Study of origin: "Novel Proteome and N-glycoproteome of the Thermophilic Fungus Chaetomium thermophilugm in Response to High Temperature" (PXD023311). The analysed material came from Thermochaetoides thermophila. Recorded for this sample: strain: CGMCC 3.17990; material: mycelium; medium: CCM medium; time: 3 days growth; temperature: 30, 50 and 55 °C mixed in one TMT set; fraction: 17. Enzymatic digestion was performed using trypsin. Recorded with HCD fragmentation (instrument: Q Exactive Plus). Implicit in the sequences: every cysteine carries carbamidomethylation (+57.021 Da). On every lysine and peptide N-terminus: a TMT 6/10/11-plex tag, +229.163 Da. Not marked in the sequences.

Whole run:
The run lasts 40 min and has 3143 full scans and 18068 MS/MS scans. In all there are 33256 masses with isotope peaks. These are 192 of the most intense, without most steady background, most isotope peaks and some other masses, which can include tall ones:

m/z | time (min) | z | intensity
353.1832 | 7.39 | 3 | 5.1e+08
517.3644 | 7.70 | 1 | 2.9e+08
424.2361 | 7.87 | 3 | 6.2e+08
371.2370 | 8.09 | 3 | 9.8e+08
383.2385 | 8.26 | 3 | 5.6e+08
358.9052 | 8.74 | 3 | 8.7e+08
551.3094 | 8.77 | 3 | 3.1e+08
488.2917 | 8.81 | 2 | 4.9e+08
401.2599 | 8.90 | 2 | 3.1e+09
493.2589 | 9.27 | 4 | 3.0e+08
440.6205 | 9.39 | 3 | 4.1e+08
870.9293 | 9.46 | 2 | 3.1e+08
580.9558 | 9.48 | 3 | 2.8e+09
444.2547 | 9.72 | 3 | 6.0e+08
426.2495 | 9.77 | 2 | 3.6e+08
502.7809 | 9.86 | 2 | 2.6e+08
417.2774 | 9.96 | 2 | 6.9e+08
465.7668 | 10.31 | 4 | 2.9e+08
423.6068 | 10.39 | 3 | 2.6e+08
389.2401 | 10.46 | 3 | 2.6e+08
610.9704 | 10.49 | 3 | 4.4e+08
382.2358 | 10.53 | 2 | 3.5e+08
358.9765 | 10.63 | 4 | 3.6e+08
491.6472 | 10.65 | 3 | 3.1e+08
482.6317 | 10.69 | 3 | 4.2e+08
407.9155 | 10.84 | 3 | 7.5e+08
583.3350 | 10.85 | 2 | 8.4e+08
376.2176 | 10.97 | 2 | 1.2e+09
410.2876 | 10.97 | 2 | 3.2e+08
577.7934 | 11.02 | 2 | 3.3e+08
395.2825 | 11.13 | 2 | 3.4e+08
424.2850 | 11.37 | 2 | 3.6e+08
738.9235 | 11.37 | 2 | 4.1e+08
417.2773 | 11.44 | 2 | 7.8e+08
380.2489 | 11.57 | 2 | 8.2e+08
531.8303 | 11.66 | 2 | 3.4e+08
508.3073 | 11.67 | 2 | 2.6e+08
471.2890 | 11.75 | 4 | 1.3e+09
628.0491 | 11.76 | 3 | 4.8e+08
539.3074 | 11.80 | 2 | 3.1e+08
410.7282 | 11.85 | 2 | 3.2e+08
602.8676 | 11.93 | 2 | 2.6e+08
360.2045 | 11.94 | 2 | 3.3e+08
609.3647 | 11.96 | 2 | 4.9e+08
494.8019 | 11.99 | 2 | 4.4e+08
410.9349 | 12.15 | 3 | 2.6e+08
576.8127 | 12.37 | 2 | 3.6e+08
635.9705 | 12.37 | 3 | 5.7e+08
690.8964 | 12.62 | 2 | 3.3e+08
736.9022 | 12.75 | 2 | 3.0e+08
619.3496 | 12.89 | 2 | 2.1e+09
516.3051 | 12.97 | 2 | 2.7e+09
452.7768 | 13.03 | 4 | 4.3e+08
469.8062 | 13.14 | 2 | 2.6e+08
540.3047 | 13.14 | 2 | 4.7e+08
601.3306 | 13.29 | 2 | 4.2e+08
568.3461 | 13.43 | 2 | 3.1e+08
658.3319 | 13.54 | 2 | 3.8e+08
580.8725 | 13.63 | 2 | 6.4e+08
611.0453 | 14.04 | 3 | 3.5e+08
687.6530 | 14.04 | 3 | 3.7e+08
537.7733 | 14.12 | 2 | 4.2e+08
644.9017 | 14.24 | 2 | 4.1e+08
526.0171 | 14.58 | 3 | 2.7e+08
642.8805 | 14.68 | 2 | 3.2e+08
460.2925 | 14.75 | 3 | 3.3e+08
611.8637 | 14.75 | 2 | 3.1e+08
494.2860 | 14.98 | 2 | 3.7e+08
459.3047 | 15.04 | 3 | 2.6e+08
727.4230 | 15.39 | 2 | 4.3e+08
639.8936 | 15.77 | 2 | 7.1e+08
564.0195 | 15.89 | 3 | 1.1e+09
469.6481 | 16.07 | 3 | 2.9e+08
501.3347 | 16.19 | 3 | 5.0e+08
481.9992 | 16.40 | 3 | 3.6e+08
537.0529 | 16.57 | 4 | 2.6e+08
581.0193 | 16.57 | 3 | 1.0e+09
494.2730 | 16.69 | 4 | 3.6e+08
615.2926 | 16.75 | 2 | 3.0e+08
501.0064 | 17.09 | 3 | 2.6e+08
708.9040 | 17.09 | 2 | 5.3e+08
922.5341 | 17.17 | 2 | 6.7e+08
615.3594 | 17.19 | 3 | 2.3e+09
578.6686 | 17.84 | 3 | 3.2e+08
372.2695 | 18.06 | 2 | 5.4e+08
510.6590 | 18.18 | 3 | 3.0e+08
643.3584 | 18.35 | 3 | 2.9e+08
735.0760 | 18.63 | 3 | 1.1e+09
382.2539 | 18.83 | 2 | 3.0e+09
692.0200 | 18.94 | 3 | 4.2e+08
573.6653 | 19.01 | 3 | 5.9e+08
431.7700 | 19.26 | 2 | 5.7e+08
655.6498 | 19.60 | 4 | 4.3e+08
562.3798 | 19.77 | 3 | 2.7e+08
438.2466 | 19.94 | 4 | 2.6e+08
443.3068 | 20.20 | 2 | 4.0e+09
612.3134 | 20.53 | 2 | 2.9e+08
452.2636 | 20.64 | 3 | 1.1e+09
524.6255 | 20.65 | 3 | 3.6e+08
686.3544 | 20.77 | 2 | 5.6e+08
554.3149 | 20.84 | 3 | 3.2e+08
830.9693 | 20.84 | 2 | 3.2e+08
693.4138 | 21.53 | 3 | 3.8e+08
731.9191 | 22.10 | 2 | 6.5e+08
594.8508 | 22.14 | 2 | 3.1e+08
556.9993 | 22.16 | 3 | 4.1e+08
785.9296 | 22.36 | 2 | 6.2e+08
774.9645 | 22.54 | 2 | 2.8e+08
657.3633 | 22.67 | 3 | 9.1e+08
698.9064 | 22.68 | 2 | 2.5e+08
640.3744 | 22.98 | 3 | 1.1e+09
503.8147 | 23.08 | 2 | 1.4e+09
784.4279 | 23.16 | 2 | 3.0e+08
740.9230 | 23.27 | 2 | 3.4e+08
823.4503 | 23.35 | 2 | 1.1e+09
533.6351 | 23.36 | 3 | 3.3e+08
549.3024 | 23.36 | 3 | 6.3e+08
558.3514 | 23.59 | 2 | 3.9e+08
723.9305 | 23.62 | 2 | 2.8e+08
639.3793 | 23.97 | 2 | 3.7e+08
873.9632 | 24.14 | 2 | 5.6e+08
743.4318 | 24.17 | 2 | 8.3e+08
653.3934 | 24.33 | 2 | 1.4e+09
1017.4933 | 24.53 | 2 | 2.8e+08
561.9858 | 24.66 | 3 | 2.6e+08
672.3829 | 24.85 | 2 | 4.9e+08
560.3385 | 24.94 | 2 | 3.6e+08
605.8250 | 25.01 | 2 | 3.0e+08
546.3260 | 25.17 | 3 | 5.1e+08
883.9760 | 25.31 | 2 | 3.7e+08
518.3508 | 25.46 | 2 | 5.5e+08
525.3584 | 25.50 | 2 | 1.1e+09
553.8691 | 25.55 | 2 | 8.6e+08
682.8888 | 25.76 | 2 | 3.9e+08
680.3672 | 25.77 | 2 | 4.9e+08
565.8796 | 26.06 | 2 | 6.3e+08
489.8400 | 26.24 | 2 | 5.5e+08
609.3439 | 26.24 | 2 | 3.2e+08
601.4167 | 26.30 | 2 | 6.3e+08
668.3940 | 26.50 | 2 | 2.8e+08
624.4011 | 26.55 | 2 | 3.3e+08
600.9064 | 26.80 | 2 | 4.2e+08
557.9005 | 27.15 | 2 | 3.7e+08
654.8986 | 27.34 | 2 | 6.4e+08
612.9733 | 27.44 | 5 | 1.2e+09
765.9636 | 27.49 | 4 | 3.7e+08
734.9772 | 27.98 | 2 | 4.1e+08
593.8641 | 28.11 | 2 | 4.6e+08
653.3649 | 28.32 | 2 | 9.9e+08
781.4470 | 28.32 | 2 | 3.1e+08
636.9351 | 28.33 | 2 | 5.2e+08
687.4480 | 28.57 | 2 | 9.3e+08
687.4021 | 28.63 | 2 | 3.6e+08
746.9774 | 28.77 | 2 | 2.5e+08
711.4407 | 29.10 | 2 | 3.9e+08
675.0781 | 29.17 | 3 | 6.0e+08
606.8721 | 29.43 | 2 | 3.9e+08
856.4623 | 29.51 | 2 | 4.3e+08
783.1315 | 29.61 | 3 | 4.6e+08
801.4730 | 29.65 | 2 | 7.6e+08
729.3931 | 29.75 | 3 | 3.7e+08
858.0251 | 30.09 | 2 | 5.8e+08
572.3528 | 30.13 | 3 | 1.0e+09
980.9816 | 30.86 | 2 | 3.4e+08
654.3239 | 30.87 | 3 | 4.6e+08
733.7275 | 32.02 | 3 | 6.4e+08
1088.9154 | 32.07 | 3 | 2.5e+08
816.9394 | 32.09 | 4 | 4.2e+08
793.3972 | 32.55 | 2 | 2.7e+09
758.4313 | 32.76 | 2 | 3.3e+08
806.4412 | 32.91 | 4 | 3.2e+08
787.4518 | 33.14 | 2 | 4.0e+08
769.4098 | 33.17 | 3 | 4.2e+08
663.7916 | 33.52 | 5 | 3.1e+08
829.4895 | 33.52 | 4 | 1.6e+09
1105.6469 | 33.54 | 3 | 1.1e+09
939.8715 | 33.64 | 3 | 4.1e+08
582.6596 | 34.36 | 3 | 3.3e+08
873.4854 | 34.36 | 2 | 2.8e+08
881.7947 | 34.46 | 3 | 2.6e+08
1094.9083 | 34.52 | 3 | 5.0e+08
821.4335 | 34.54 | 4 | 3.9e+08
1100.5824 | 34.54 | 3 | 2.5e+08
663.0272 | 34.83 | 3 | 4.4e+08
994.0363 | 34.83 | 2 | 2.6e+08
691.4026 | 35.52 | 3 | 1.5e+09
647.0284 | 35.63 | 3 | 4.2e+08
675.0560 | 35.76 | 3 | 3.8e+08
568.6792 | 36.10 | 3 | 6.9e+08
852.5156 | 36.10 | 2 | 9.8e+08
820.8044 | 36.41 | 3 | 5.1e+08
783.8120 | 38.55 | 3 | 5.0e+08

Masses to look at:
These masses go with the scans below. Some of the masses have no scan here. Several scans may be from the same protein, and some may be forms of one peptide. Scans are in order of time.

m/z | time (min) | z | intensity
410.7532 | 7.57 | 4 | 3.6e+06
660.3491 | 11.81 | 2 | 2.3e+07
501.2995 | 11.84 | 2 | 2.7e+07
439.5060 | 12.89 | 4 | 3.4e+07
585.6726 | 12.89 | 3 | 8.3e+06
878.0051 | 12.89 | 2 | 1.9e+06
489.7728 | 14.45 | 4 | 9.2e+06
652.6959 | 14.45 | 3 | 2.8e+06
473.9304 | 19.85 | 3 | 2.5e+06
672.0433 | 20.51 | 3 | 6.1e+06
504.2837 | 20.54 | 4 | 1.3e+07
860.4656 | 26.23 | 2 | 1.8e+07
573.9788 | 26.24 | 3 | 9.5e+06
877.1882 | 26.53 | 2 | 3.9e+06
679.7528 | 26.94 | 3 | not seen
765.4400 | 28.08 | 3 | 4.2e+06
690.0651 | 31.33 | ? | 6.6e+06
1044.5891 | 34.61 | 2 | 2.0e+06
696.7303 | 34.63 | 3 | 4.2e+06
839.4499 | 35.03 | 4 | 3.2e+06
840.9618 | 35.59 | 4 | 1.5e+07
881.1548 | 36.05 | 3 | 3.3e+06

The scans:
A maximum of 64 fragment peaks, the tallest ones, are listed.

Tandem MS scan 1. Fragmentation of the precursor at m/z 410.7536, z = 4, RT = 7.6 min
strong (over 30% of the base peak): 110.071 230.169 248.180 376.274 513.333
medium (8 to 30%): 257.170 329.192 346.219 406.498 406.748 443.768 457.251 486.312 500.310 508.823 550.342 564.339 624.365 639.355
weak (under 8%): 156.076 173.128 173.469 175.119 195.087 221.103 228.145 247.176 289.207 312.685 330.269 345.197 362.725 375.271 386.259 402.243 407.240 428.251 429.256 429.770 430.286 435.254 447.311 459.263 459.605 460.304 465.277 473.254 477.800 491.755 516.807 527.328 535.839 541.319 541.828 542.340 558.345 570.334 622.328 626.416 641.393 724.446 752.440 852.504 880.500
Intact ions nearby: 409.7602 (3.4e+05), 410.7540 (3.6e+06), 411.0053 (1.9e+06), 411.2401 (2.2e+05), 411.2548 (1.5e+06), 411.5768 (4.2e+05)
Peak annotations:
376.27: y_1 +K
513.33: y_2 +H
257.17: y_2^2
641.39: y_3 +Q
477.80: y_6^2 +LSL
541.83: y_7^2 +Q
443.77: b_6^2
500.31: b_7^2 +L
564.34: b_8^2 +Q
624.37: y_3-NH3
312.69: y_3-NH3^2
435.25: b_6-NH3^2
406.50: p-NH3^4
110.07: imm. H
230.17: intact tag
406.75: p-NH3^4+i
Call: RATQLSLQHK (medium, 75%); other (very low, 25%)
Protein: Cytochrome b-c1 complex subunit 7 (CTHT_0063540, G0SEF3, Chaetomium thermophilum), if the peptide is right

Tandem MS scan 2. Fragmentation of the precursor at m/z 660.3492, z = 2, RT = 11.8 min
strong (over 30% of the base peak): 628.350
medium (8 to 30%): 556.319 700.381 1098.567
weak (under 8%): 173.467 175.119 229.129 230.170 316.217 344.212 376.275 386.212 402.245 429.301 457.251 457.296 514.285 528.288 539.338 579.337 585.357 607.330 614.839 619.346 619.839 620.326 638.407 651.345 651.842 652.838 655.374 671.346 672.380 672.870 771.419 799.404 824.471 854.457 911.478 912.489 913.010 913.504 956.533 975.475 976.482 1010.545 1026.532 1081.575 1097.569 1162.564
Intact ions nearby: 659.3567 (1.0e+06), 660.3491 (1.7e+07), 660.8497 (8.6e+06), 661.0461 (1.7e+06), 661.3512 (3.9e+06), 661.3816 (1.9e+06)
Peak annotations:
175.12: y_1 +R
402.25: y_4 +GVA
976.48: y_9
344.21: b_1 +N
457.30: b_2 +L
585.36: b_3 +Q
700.38: b_4 +D
771.42: b_5 +A
975.48: b_7 +M[Oxidation]G
229.13: y_2-NH3
556.32: y_6-CH4SO
671.35: y_7-CH4SO
799.40: y_8-CH4SO
912.49: y_9-CH4SO
854.46: b_6-CH4SO
911.48: b_7-CH4SO
1010.55: b_8-CH4SO
1081.58: b_9-CH4SO
316.22: a_1
429.30: a_2
628.35: p-CH4SO^2
651.35: p-H2O^2
651.84: p-NH3^2
230.17: intact tag
Call: NLQDAM[Oxidation]GVAR (high, 99%)
Protein: T-complex protein 1 subunit gamma (CTHT_0002430, G0RZC0, Chaetomium thermophilum)

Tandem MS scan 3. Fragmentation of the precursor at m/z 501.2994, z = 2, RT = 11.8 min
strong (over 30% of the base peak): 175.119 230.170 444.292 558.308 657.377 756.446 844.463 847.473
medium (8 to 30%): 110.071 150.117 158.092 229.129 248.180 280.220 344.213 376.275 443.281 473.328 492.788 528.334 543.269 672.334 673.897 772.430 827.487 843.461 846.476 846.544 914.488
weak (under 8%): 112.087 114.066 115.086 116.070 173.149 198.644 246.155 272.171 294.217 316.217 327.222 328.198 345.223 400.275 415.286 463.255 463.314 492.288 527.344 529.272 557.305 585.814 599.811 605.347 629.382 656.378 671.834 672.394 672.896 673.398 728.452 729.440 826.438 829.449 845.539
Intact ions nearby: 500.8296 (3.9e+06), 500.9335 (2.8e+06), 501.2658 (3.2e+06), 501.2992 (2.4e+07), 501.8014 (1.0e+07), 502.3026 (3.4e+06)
Peak annotations:
175.12: y_1 +R
246.16: y_2 +A
345.22: y_3 +V
444.29: y_4 +V
344.21: b_1 +N
443.28: b_2 +V
558.31: b_3 +D
657.38: b_4 +V
756.45: b_5 +V
827.49: b_6 +A
158.09: y_1-NH3
229.13: y_2-NH3
328.20: y_3-NH3
316.22: a_1
415.29: a_2
629.38: a_4
728.45: a_5
492.79: p-NH3^2
112.09: imm. R-NH3
230.17: intact tag
Call: NVDVVAR (fairly high, 90%)
Protein: Quinone oxidoreductase-like protein (CTHT_0051430, G0SDD8, Chaetomium thermophilum)

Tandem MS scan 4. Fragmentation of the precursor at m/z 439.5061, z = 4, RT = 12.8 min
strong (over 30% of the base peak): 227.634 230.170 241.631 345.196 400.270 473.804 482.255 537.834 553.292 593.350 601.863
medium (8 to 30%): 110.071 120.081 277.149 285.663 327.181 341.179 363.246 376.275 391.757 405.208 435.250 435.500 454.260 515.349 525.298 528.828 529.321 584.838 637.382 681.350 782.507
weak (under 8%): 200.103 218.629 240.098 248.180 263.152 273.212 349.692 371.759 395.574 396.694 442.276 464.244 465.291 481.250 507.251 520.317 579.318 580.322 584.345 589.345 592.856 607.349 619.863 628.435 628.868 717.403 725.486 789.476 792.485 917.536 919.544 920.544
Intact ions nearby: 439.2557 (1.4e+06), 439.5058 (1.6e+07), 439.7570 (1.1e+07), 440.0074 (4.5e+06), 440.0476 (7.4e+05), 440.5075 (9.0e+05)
Peak annotations:
376.28: y_1 +K
371.76: y_4^2 +PLR
400.27: y_5^2 +G
473.80: y_6^2 +F
537.83: y_7^2 +Q
601.86: y_8^2 +Q
637.38: y_9^2 +A
345.20: b_1 +D
482.26: b_2 +H
241.63: b_2^2
553.29: b_3 +A
277.15: b_3^2
681.35: b_4 +Q
341.18: b_4^2
405.21: b_5^2 +Q
507.25: b_7^2 +FG
515.35: y_2-NH3
628.44: y_3-NH3
725.49: y_4-NH3
363.25: y_4-NH3^2
782.51: y_5-NH3
391.76: y_5-NH3^2
465.29: y_6-NH3^2
529.32: y_7-NH3^2
593.35: y_8-NH3^2
628.87: y_9-NH3^2
464.24: b_2-H2O
396.69: b_5-NH3^2
454.26: a_2
525.30: a_3
435.25: p-NH3^4
200.10: AQ internal
110.07: imm. H
120.08: imm. F
230.17: intact tag
435.50: p-NH3^4+i
Call: DHAQQFGPLRK (high, 99%)
Protein: Alpha-ketoglutarate dehydrogenase subunit 4, mitochondrial (KGD4, P9WES8, Chaetomium thermophilum)

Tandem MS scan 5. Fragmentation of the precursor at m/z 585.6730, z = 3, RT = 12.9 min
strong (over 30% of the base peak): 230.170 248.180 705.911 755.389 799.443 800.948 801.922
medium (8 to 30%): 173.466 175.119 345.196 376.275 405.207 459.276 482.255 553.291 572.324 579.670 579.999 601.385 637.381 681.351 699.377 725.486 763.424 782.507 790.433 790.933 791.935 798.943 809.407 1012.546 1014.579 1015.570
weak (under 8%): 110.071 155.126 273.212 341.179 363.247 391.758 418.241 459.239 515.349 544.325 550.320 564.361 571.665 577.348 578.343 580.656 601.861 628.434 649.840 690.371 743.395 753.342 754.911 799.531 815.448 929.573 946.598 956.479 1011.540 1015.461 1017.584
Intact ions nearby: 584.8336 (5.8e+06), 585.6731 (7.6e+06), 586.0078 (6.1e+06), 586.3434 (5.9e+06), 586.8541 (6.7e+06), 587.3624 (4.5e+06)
The same neutral mass as scan 4, in a different charge state and at about the same time. Recurring here: that scan's b_2, b_3, b_4, b_4^2, b_5^2, y_1, y_8^2 and y_9^2.
Peak annotations:
376.28: y_1 +K
799.53: y_5
946.60: y_6 +F
601.86: y_8^2 +QQ
637.38: y_9^2 +A
705.91: y_10^2 +H
345.20: b_1 +D
482.26: b_2 +H
553.29: b_3 +A
681.35: b_4 +Q
341.18: b_4^2
809.41: b_5 +Q
405.21: b_5^2
956.48: b_6 +F
690.37: b_10^2
515.35: y_2-NH3
628.43: y_3-NH3
725.49: y_4-NH3
363.25: y_4-NH3^2
782.51: y_5-NH3
391.76: y_5-NH3^2
929.57: y_6-NH3
579.67: p-H2O^3
580.00: p-NH3^3
110.07: imm. H
230.17: intact tag
Call: DHAQQFGPLRK (high, 99%)
Protein: Alpha-ketoglutarate dehydrogenase subunit 4, mitochondrial (KGD4, P9WES8, Chaetomium thermophilum)

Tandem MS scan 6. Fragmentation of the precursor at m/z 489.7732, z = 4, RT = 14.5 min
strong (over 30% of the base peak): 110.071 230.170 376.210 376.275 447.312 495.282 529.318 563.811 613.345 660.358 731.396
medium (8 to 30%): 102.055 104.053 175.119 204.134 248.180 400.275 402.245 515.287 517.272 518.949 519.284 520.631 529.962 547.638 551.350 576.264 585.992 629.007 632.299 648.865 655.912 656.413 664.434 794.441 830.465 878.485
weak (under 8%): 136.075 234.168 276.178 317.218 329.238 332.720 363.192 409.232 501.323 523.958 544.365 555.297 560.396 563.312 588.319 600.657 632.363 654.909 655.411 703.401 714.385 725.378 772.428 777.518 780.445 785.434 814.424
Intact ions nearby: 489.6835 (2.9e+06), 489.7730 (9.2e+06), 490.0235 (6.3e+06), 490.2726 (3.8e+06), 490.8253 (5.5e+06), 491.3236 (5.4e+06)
Peak annotations:
175.12: y_1 +R
402.25: y_3 +IN
517.27: y_4 +D
632.30: y_5 +D
495.28: y_6^2 +K
563.81: y_7^2 +H
376.21: y_7^3
613.35: y_8^2 +V
409.23: y_8^3
648.87: y_9^2 +A
714.39: y_10^2 +M
814.42: y_12^2 +AE
329.24: b_1 +V
400.28: b_2 +A
529.32: b_3 +E
660.36: b_4 +M
731.40: b_5 +A
830.47: b_6 +V
518.95: b_10^3
555.30: y_7-NH3^2
501.32: a_3
632.36: a_4
703.40: a_5
588.32: KDD internal
725.38: HKDD internal
102.06: imm. E
104.05: imm. M
110.07: imm. H
230.17: intact tag
519.28: b_10^3+i
Call: VAEMAVHKDDINR (high, 99%)
Protein: CTLH domain-containing protein (CTHT_0039350, G0S492, Chaetomium thermophilum)

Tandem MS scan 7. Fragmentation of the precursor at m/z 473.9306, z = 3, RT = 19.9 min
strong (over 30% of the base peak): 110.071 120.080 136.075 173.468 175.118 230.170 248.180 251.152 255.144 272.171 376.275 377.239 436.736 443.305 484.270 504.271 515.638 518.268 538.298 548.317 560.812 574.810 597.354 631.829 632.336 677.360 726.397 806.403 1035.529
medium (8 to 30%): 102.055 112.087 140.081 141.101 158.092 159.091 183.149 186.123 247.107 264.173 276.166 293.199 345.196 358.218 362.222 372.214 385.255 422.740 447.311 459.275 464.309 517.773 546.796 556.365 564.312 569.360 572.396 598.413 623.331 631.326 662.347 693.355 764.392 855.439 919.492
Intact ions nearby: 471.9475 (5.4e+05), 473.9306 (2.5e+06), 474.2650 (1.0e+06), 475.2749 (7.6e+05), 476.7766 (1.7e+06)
Peak annotations:
175.12: y_1 +R
272.17: y_2 +P
385.26: y_3 +L
548.32: y_4 +Y
677.36: y_5 +E
806.40: y_6 +E
919.49: y_7 +L
538.30: y_8^2 +R
345.20: b_1 +D
251.15: b_2^2 +R
372.21: b_4^2 +LE
436.74: b_5^2 +E
1035.53: b_6 +Y
518.27: b_6^2
574.81: b_7^2 +L
623.33: b_8^2 +P
158.09: y_1-NH3
255.14: y_2-NH3
484.27: b_2-NH3
597.35: b_3-NH3
726.40: b_4-NH3
855.44: b_5-NH3
102.06: imm. E
112.09: imm. R-NH3
136.08: imm. Y
230.17: intact tag
Call: DRLEEYLPR (high, 99%)
Protein: Quinone oxidoreductase-like protein (CTHT_0051430, G0SDD8, Chaetomium thermophilum)

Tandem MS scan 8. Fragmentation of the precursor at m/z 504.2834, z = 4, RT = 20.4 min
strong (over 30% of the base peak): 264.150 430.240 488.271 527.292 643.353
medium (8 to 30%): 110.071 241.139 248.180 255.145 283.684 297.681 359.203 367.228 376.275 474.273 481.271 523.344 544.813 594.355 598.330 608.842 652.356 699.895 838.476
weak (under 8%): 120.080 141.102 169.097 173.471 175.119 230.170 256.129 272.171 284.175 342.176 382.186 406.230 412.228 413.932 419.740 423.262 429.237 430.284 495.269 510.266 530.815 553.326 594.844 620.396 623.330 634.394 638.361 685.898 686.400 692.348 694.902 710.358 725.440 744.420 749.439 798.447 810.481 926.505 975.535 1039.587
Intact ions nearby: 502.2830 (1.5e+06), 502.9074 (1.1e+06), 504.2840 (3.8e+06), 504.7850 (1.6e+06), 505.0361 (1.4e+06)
Peak annotations:
175.12: y_1 +R
272.17: y_2 +P
359.20: y_3 +S
430.24: y_4 +A
527.29: y_5 +P
264.15: y_5^2
598.33: y_6 +A
798.45: y_8 +SL
926.51: y_9 +Q
1039.59: y_10 +L
367.23: b_1 +H
481.27: b_2 +N
241.14: b_2^2
594.36: b_3 +L
297.68: b_3^2
838.48: b_5 +PF
419.74: b_5^2
975.54: b_6 +H
488.27: b_6^2
544.81: b_7^2 +L
608.84: b_8^2 +Q
406.23: b_8^3
652.36: b_9^2 +S
744.42: b_11^2 +LA
255.15: y_2-NH3
342.18: y_3-NH3
412.23: y_4-H2O
510.27: y_5-NH3
643.35: b_9-H2O^2
699.90: b_10-H2O^2
810.48: a_5
141.10: AP-CO internal
169.10: AP internal
256.13: PAS internal
382.19: PFH internal
495.27: LPFH internal
623.33: PFHLQ internal
710.36: PFHLQS internal
110.07: imm. H
120.08: imm. F
230.17: intact tag
Call: HNLPFHLQSLAPASPR (high, 99%)
Protein: Putative asparagine-rich protein (CTHT_0028470, G0S7Q7, Chaetomium thermophilum)

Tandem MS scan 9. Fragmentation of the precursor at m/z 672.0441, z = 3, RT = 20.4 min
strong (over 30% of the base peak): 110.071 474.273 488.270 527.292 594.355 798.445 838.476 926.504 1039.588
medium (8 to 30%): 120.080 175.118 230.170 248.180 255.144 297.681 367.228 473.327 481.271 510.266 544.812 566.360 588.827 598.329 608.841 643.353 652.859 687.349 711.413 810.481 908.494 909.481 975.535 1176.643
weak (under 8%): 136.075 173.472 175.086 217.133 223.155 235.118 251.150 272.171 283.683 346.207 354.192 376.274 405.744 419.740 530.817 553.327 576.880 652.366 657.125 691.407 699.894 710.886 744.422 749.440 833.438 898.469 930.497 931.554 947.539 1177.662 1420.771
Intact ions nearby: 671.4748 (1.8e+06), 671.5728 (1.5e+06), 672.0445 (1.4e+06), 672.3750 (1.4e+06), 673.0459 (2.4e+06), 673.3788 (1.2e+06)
The same neutral mass as scan 8, in a different charge state and at about the same time. Shared peaks include that scan's b_11^2, y_1, y_2, y_5, y_6, y_8, y_9 and y_10.
Peak annotations:
175.12: y_1 +R
272.17: y_2 +P
527.29: y_5 +PAS
598.33: y_6 +A
711.41: y_7 +L
798.45: y_8 +S
926.50: y_9 +Q
1039.59: y_10 +L
1176.64: y_11 +H
588.83: y_11^2
1420.77: y_13 +PF
710.89: y_13^2
367.23: b_1 +H
481.27: b_2 +N
594.36: b_3 +L
297.68: b_3^2
691.41: b_4 +P
346.21: b_4^2
838.48: b_5 +F
419.74: b_5^2
975.54: b_6 +H
488.27: b_6^2
544.81: b_7^2 +L
608.84: b_8^2 +Q
744.42: b_11^2 +SLA
255.14: y_2-NH3
510.27: y_5-NH3
908.49: y_9-H2O
909.48: y_9-NH3
643.35: b_9-H2O^2
699.89: b_10-H2O^2
566.36: a_3
810.48: a_5
947.54: a_6
223.16: HL-CO internal
251.15: HL internal
110.07: imm. H
120.08: imm. F
230.17: intact tag
Call: HNLPFHLQSLAPASPR (high, 99%)
Protein: Putative asparagine-rich protein (CTHT_0028470, G0S7Q7, Chaetomium thermophilum)

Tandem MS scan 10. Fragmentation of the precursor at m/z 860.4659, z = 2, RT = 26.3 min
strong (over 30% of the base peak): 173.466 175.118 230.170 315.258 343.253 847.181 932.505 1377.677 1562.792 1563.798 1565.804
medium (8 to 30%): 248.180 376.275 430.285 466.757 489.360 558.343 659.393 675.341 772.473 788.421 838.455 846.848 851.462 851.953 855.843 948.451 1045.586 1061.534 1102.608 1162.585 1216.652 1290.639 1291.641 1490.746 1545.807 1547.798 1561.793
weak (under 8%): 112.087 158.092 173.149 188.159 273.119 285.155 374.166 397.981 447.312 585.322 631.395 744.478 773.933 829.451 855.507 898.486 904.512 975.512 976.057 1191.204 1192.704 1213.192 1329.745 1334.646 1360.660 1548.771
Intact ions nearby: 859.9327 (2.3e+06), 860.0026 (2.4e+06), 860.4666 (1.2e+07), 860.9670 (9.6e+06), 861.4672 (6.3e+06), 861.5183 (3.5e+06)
Peak annotations:
175.12: y_1 +R
675.34: y_6
788.42: y_7 +L
948.45: y_8 +C
1061.53: y_9 +L
1162.59: y_10 +T
1290.64: y_11 +Q
1377.68: y_12 +S
343.25: b_1 +I
430.29: b_2 +S
558.34: b_3 +Q
659.39: b_4 +T
772.47: b_5 +L
932.51: b_6 +C
1045.59: b_7 +L
1102.61: b_8 +G
1216.65: b_9 +N
1329.75: b_10 +L
1545.81: b_12 +TD
158.09: y_1-NH3
273.12: y_2-NH3
374.17: y_3-NH3
1360.66: y_12-NH3
315.26: a_1
631.40: a_4
744.48: a_5
904.51: a_6
851.46: p-H2O^2
851.95: p-NH3^2
285.16: LGN internal
112.09: imm. R-NH3
230.17: intact tag
1291.64: y_11+i
Call: ISQTLCLGNLTDR (high, 99%)
Protein: Vacuolar protein sorting-associated protein 29 (CTHT_0002370, G0RZB5, Chaetomium thermophilum)

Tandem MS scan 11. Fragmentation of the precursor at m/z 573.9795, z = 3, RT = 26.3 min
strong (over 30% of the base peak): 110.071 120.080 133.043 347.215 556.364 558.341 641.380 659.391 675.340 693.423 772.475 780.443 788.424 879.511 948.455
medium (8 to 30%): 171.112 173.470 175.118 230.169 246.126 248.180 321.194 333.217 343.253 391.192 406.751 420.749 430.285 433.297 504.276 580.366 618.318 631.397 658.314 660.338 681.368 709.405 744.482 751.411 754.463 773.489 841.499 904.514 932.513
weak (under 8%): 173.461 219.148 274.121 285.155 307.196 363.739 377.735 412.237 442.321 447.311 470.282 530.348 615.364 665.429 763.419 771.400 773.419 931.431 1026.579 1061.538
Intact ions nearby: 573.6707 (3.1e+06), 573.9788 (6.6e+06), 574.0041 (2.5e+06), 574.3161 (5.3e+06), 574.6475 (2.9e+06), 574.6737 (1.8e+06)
The same neutral mass as scan 10, in a different charge state and at about the same time. The peaks in common include scan 10's b_4, b_5, b_6, y_1, y_6, y_7, y_8 and y_9.
Peak annotations:
175.12: y_1 +R
391.19: y_3 +TD
504.28: y_4 +L
618.32: y_5 +N
675.34: y_6 +G
788.42: y_7 +L
948.46: y_8 +C
1061.54: y_9 +L
343.25: b_1 +I
430.29: b_2 +S
558.34: b_3 +Q
659.39: b_4 +T
772.48: b_5 +L
932.51: b_6 +C
658.31: y_6-NH3
771.40: y_7-NH3
931.43: y_8-NH3
641.38: b_4-H2O
754.46: b_5-H2O
530.35: a_3
631.40: a_4
744.48: a_5
904.51: a_6
171.11: LG internal
246.13: LC-CO internal
274.12: LC internal
285.16: LGN internal
133.04: imm. C(cam)
230.17: intact tag
Call: ISQTLCLGNLTDR (high, 99%)
Protein: Vacuolar protein sorting-associated protein 29 (CTHT_0002370, G0RZB5, Chaetomium thermophilum)

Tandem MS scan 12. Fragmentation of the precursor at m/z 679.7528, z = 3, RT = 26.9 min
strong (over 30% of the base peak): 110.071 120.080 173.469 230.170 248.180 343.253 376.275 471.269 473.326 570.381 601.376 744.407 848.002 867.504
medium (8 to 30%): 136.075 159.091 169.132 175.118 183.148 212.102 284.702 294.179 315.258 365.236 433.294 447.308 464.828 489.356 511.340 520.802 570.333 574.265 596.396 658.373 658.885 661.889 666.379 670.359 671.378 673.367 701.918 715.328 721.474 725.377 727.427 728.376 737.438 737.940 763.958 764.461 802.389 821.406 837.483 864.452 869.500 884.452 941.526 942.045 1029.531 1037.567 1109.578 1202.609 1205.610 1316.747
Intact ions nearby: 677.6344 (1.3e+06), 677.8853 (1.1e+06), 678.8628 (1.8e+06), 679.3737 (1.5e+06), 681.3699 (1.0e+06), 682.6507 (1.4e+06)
Peak annotations:
175.12: y_1 +R
464.83: y_6^2
601.38: y_9^2 +GTD
658.89: y_10^2 +N[Deamidated]
763.96: y_12^2 +PI
848.00: y_14^2 +PA
343.25: b_1 +L
511.34: b_3 +PA
721.47: b_5 +PI
315.26: a_1
230.17: intact tag
764.46: y_12^2+i
Call: LPAPIN[Deamidated]GTDLAVLKR (low, 60%); other (low, 40%)
Protein: non-specific serine/threonine protein kinase (CTHT_0024900, G0S5N5, Chaetomium thermophilum), if the peptide is right

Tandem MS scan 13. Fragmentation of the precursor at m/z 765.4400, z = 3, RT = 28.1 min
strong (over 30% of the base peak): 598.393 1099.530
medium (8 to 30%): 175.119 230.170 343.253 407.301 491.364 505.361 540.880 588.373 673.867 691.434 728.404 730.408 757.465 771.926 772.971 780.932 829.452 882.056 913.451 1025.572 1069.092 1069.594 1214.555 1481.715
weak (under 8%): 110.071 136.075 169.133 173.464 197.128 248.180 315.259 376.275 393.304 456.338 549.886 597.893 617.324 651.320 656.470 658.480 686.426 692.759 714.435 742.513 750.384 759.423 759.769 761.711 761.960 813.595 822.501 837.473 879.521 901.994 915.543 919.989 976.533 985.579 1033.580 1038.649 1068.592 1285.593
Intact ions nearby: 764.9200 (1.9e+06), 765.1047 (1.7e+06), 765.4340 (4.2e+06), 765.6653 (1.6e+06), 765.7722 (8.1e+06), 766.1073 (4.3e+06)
Peak annotations:
175.12: y_1 +R
651.32: y_6
750.38: y_7 +V
913.45: y_8 +Y
1099.53: y_9 +W
1214.56: y_10 +N[Deamidated]
1285.59: y_11 +A
1481.72: y_13 +PV
919.99: y_14^2 +K
976.53: y_15^2 +L
343.25: b_1 +L
456.34: b_2 +L
813.60: b_3 +K
407.30: b_3^2
505.36: b_5^2 +PV
540.88: b_6^2 +A
598.39: b_7^2 +N[Deamidated]
691.43: b_8^2 +W
772.97: b_9^2 +Y
822.50: b_10^2 +V
879.52: b_11^2 +N
315.26: a_1
759.77: p-NH3^3
169.13: PV-CO internal
197.13: PV internal
136.08: imm. Y
230.17: intact tag
Call: LLKPVAN[Deamidated]WYVNAAGYR (high, 99%)
Protein: Cytochrome b-c1 complex subunit 7 (CTHT_0063540, G0SEF3, Chaetomium thermophilum)

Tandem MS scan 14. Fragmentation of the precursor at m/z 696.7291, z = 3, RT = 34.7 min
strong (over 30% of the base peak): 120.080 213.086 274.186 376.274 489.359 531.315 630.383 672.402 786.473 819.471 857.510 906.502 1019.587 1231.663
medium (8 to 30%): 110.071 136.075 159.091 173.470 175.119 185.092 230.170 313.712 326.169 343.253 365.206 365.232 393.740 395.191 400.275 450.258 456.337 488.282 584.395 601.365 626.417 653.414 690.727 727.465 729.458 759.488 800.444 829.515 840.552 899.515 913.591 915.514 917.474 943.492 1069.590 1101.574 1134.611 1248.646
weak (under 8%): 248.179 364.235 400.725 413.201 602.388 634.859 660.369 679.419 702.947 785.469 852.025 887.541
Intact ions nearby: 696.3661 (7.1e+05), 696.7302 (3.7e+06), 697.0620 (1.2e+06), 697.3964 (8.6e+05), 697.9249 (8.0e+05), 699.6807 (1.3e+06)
Peak annotations:
175.12: y_1 +R
274.19: y_2 +V
488.28: y_4 +VD
601.37: y_5 +I
672.40: y_6 +A
819.47: y_7 +F
906.50: y_8 +S
1019.59: y_9 +L
1134.61: y_10 +D
1231.66: y_11 +P
400.28: b_2 +GL
531.32: b_3 +M
630.38: b_4 +V
729.46: b_5 +V
786.47: b_6 +G
857.51: b_7 +A
1069.59: b_9 +PD
602.39: a_4
829.52: a_7
690.73: p-H2O^3
185.09: PD-CO internal
213.09: PD internal
326.17: PDL internal
413.20: PDLS internal
120.08: imm. F
230.17: intact tag
Call: GLMVVGAPDLSFAIVDVR (high, 99%)
Protein: NAD-dependent epimerase/dehydratase domain-containing protein (CTHT_0049530, G0SBA6, Chaetomium thermophilum)

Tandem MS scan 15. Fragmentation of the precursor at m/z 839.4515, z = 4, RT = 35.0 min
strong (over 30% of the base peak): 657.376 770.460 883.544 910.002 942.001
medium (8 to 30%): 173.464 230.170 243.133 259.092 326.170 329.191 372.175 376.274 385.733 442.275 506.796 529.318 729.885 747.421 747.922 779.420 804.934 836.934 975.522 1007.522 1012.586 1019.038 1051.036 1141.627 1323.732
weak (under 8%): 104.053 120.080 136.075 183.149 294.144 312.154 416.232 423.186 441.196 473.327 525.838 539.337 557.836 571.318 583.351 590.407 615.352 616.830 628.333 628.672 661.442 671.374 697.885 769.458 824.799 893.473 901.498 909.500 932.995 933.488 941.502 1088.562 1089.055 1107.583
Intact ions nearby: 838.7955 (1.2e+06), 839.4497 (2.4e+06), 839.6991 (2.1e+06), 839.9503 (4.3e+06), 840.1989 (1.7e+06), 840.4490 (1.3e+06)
Peak annotations:
376.27: y_1 +K
539.34: y_2 +Y
557.84: y_5^2 +KAM[Oxidation]
615.35: y_6^2 +D
729.89: y_8^2 +ND
779.42: y_9^2 +V
836.93: y_10^2 +D
893.47: y_11^2 +I
942.00: y_12^2 +P
628.33: y_12^3
1007.52: y_13^2 +M
1051.04: y_14^2 +S
1107.58: y_15^2 +I
416.23: b_2 +DA
529.32: b_3 +L
657.38: b_4 +Q
770.46: b_5 +I
883.54: b_6 +I
1012.59: b_7 +E
1141.63: b_8 +E
525.84: y_5-CH4SO^2
583.35: y_6-CH4SO^2
697.89: y_8-CH4SO^2
747.42: y_9-CH4SO^2
804.93: y_10-CH4SO^2
910.00: y_12-CH4SO^2
933.00: y_12-H2O^2
933.49: y_12-NH3^2
975.52: y_13-CH4SO^2
1019.04: y_14-CH4SO^2
1323.73: b_10-H2O
243.13: IE internal
259.09: EE internal
326.17: PID internal
372.18: IEE internal
104.05: imm. M
136.08: imm. Y
230.17: intact tag
628.67: y_12^3+i
747.92: y_9-CH4SO^2+i
Call: DALQIIEEISMPIDVNDDKAM[Oxidation]YK (high, 99%)
Protein: T-complex protein 1 subunit gamma (CTHT_0002430, G0RZC0, Chaetomium thermophilum)

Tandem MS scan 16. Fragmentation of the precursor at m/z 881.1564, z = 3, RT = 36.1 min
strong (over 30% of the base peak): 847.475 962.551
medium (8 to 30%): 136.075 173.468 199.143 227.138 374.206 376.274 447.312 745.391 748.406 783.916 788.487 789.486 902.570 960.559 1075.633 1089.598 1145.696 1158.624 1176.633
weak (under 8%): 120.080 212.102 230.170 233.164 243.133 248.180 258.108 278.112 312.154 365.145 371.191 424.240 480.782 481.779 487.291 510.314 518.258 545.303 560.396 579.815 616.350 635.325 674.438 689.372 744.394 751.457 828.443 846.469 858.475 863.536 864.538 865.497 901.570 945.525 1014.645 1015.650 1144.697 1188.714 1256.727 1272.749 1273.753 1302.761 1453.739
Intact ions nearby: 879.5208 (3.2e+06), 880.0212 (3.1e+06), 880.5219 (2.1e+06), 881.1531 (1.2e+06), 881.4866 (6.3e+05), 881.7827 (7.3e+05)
Peak annotations:
510.31: y_4
751.46: y_6 +LQ
865.50: y_7 +N
962.55: y_8 +P
481.78: y_8^2
1075.63: y_9 +I
1188.71: y_10 +L
1302.76: y_11 +N
635.33: b_3 +FEE
748.41: b_4 +L
847.48: b_5 +V
960.56: b_6 +L
1089.60: b_7 +E
1176.63: b_8 +S
1453.74: b_10 +YN
945.53: y_8-NH3
1158.62: b_8-H2O
199.14: VV internal
212.10: PN internal
243.13: EL internal
278.11: YN internal
365.15: SYN internal
689.37: PNLQHV internal
120.08: imm. F
136.08: imm. Y
230.17: intact tag
Call: FEELVLESYNLIPNLQHVVR (high, 99%)
Protein: Conserved oligomeric Golgi complex subunit 3 (CTHT_0016260, G0S277, Chaetomium thermophilum)

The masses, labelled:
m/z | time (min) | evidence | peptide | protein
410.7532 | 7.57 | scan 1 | RATQLSLQHK (uncertain) | Cytochrome b-c1 complex subunit 7 (G0SEF3), if the peptide is right
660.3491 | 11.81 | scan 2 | NLQDAM[Oxidation]GVAR | T-complex protein 1 subunit gamma (G0RZC0)
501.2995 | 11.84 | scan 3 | NVDVVAR | Quinone oxidoreductase-like protein (G0SDD8)
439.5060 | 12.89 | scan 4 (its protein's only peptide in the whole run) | DHAQQFGPLRK | KGD4 (rests on one peptide)
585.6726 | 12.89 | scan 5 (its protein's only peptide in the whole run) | DHAQQFGPLRK | KGD4 (rests on one peptide)
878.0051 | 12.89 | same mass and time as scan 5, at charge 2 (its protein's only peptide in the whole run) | DHAQQFGPLRK | KGD4 (rests on one peptide)
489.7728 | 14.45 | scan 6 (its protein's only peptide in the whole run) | VAEMAVHKDDINR | CTLH domain-containing protein (G0S492) (rests on one peptide)
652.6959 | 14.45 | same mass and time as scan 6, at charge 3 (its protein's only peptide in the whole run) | VAEMAVHKDDINR | CTLH domain-containing protein (G0S492) (rests on one peptide)
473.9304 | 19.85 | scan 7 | DRLEEYLPR | Quinone oxidoreductase-like protein (G0SDD8)
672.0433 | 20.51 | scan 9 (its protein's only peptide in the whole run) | HNLPFHLQSLAPASPR | Putative asparagine-rich protein (G0S7Q7) (rests on one peptide)
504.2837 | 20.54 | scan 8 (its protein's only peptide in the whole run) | HNLPFHLQSLAPASPR | Putative asparagine-rich protein (G0S7Q7) (rests on one peptide)
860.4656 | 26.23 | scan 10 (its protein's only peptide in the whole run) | ISQTLCLGNLTDR | Vacuolar protein sorting-associated protein 29 (G0RZB5) (rests on one peptide)
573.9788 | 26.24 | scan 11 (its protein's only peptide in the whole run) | ISQTLCLGNLTDR | Vacuolar protein sorting-associated protein 29 (G0RZB5) (rests on one peptide)
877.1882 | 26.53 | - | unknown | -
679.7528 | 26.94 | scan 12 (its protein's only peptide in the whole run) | LPAPIN[Deamidated]GTDLAVLKR (uncertain) | non-specific serine/threonine protein kinase (G0S5N5), if the peptide is right (rests on one peptide)
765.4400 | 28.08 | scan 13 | LLKPVAN[Deamidated]WYVNAAGYR | Cytochrome b-c1 complex subunit 7 (G0SEF3)
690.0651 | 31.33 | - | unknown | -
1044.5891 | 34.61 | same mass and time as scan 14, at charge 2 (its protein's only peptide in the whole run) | GLMVVGAPDLSFAIVDVR | NAD-dependent epimerase/dehydratase domain-containing protein (G0SBA6) (rests on one peptide)
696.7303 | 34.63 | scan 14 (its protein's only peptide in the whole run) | GLMVVGAPDLSFAIVDVR | NAD-dependent epimerase/dehydratase domain-containing protein (G0SBA6) (rests on one peptide)
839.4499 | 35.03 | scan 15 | DALQIIEEISMPIDVNDDKAM[Oxidation]YK | T-complex protein 1 subunit gamma (G0RZC0)
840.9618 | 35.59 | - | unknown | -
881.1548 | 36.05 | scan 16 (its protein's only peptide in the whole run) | FEELVLESYNLIPNLQHVVR | Conserved oligomeric Golgi complex subunit 3 (G0S277) (rests on one peptide)

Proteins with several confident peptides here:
- Scans 2 and 15: 2 peptides of T-complex protein 1 subunit gamma (CTHT_0002430, G0RZC0, Chaetomium thermophilum). These scans cover residues 154-176 and 412-421 of its 562 residues.
- Scans 3 and 7: 2 peptides of Quinone oxidoreductase-like protein (CTHT_0051430, G0SDD8, Chaetomium thermophilum). These scans cover residues 342-348 and 397-405 of its 446 residues.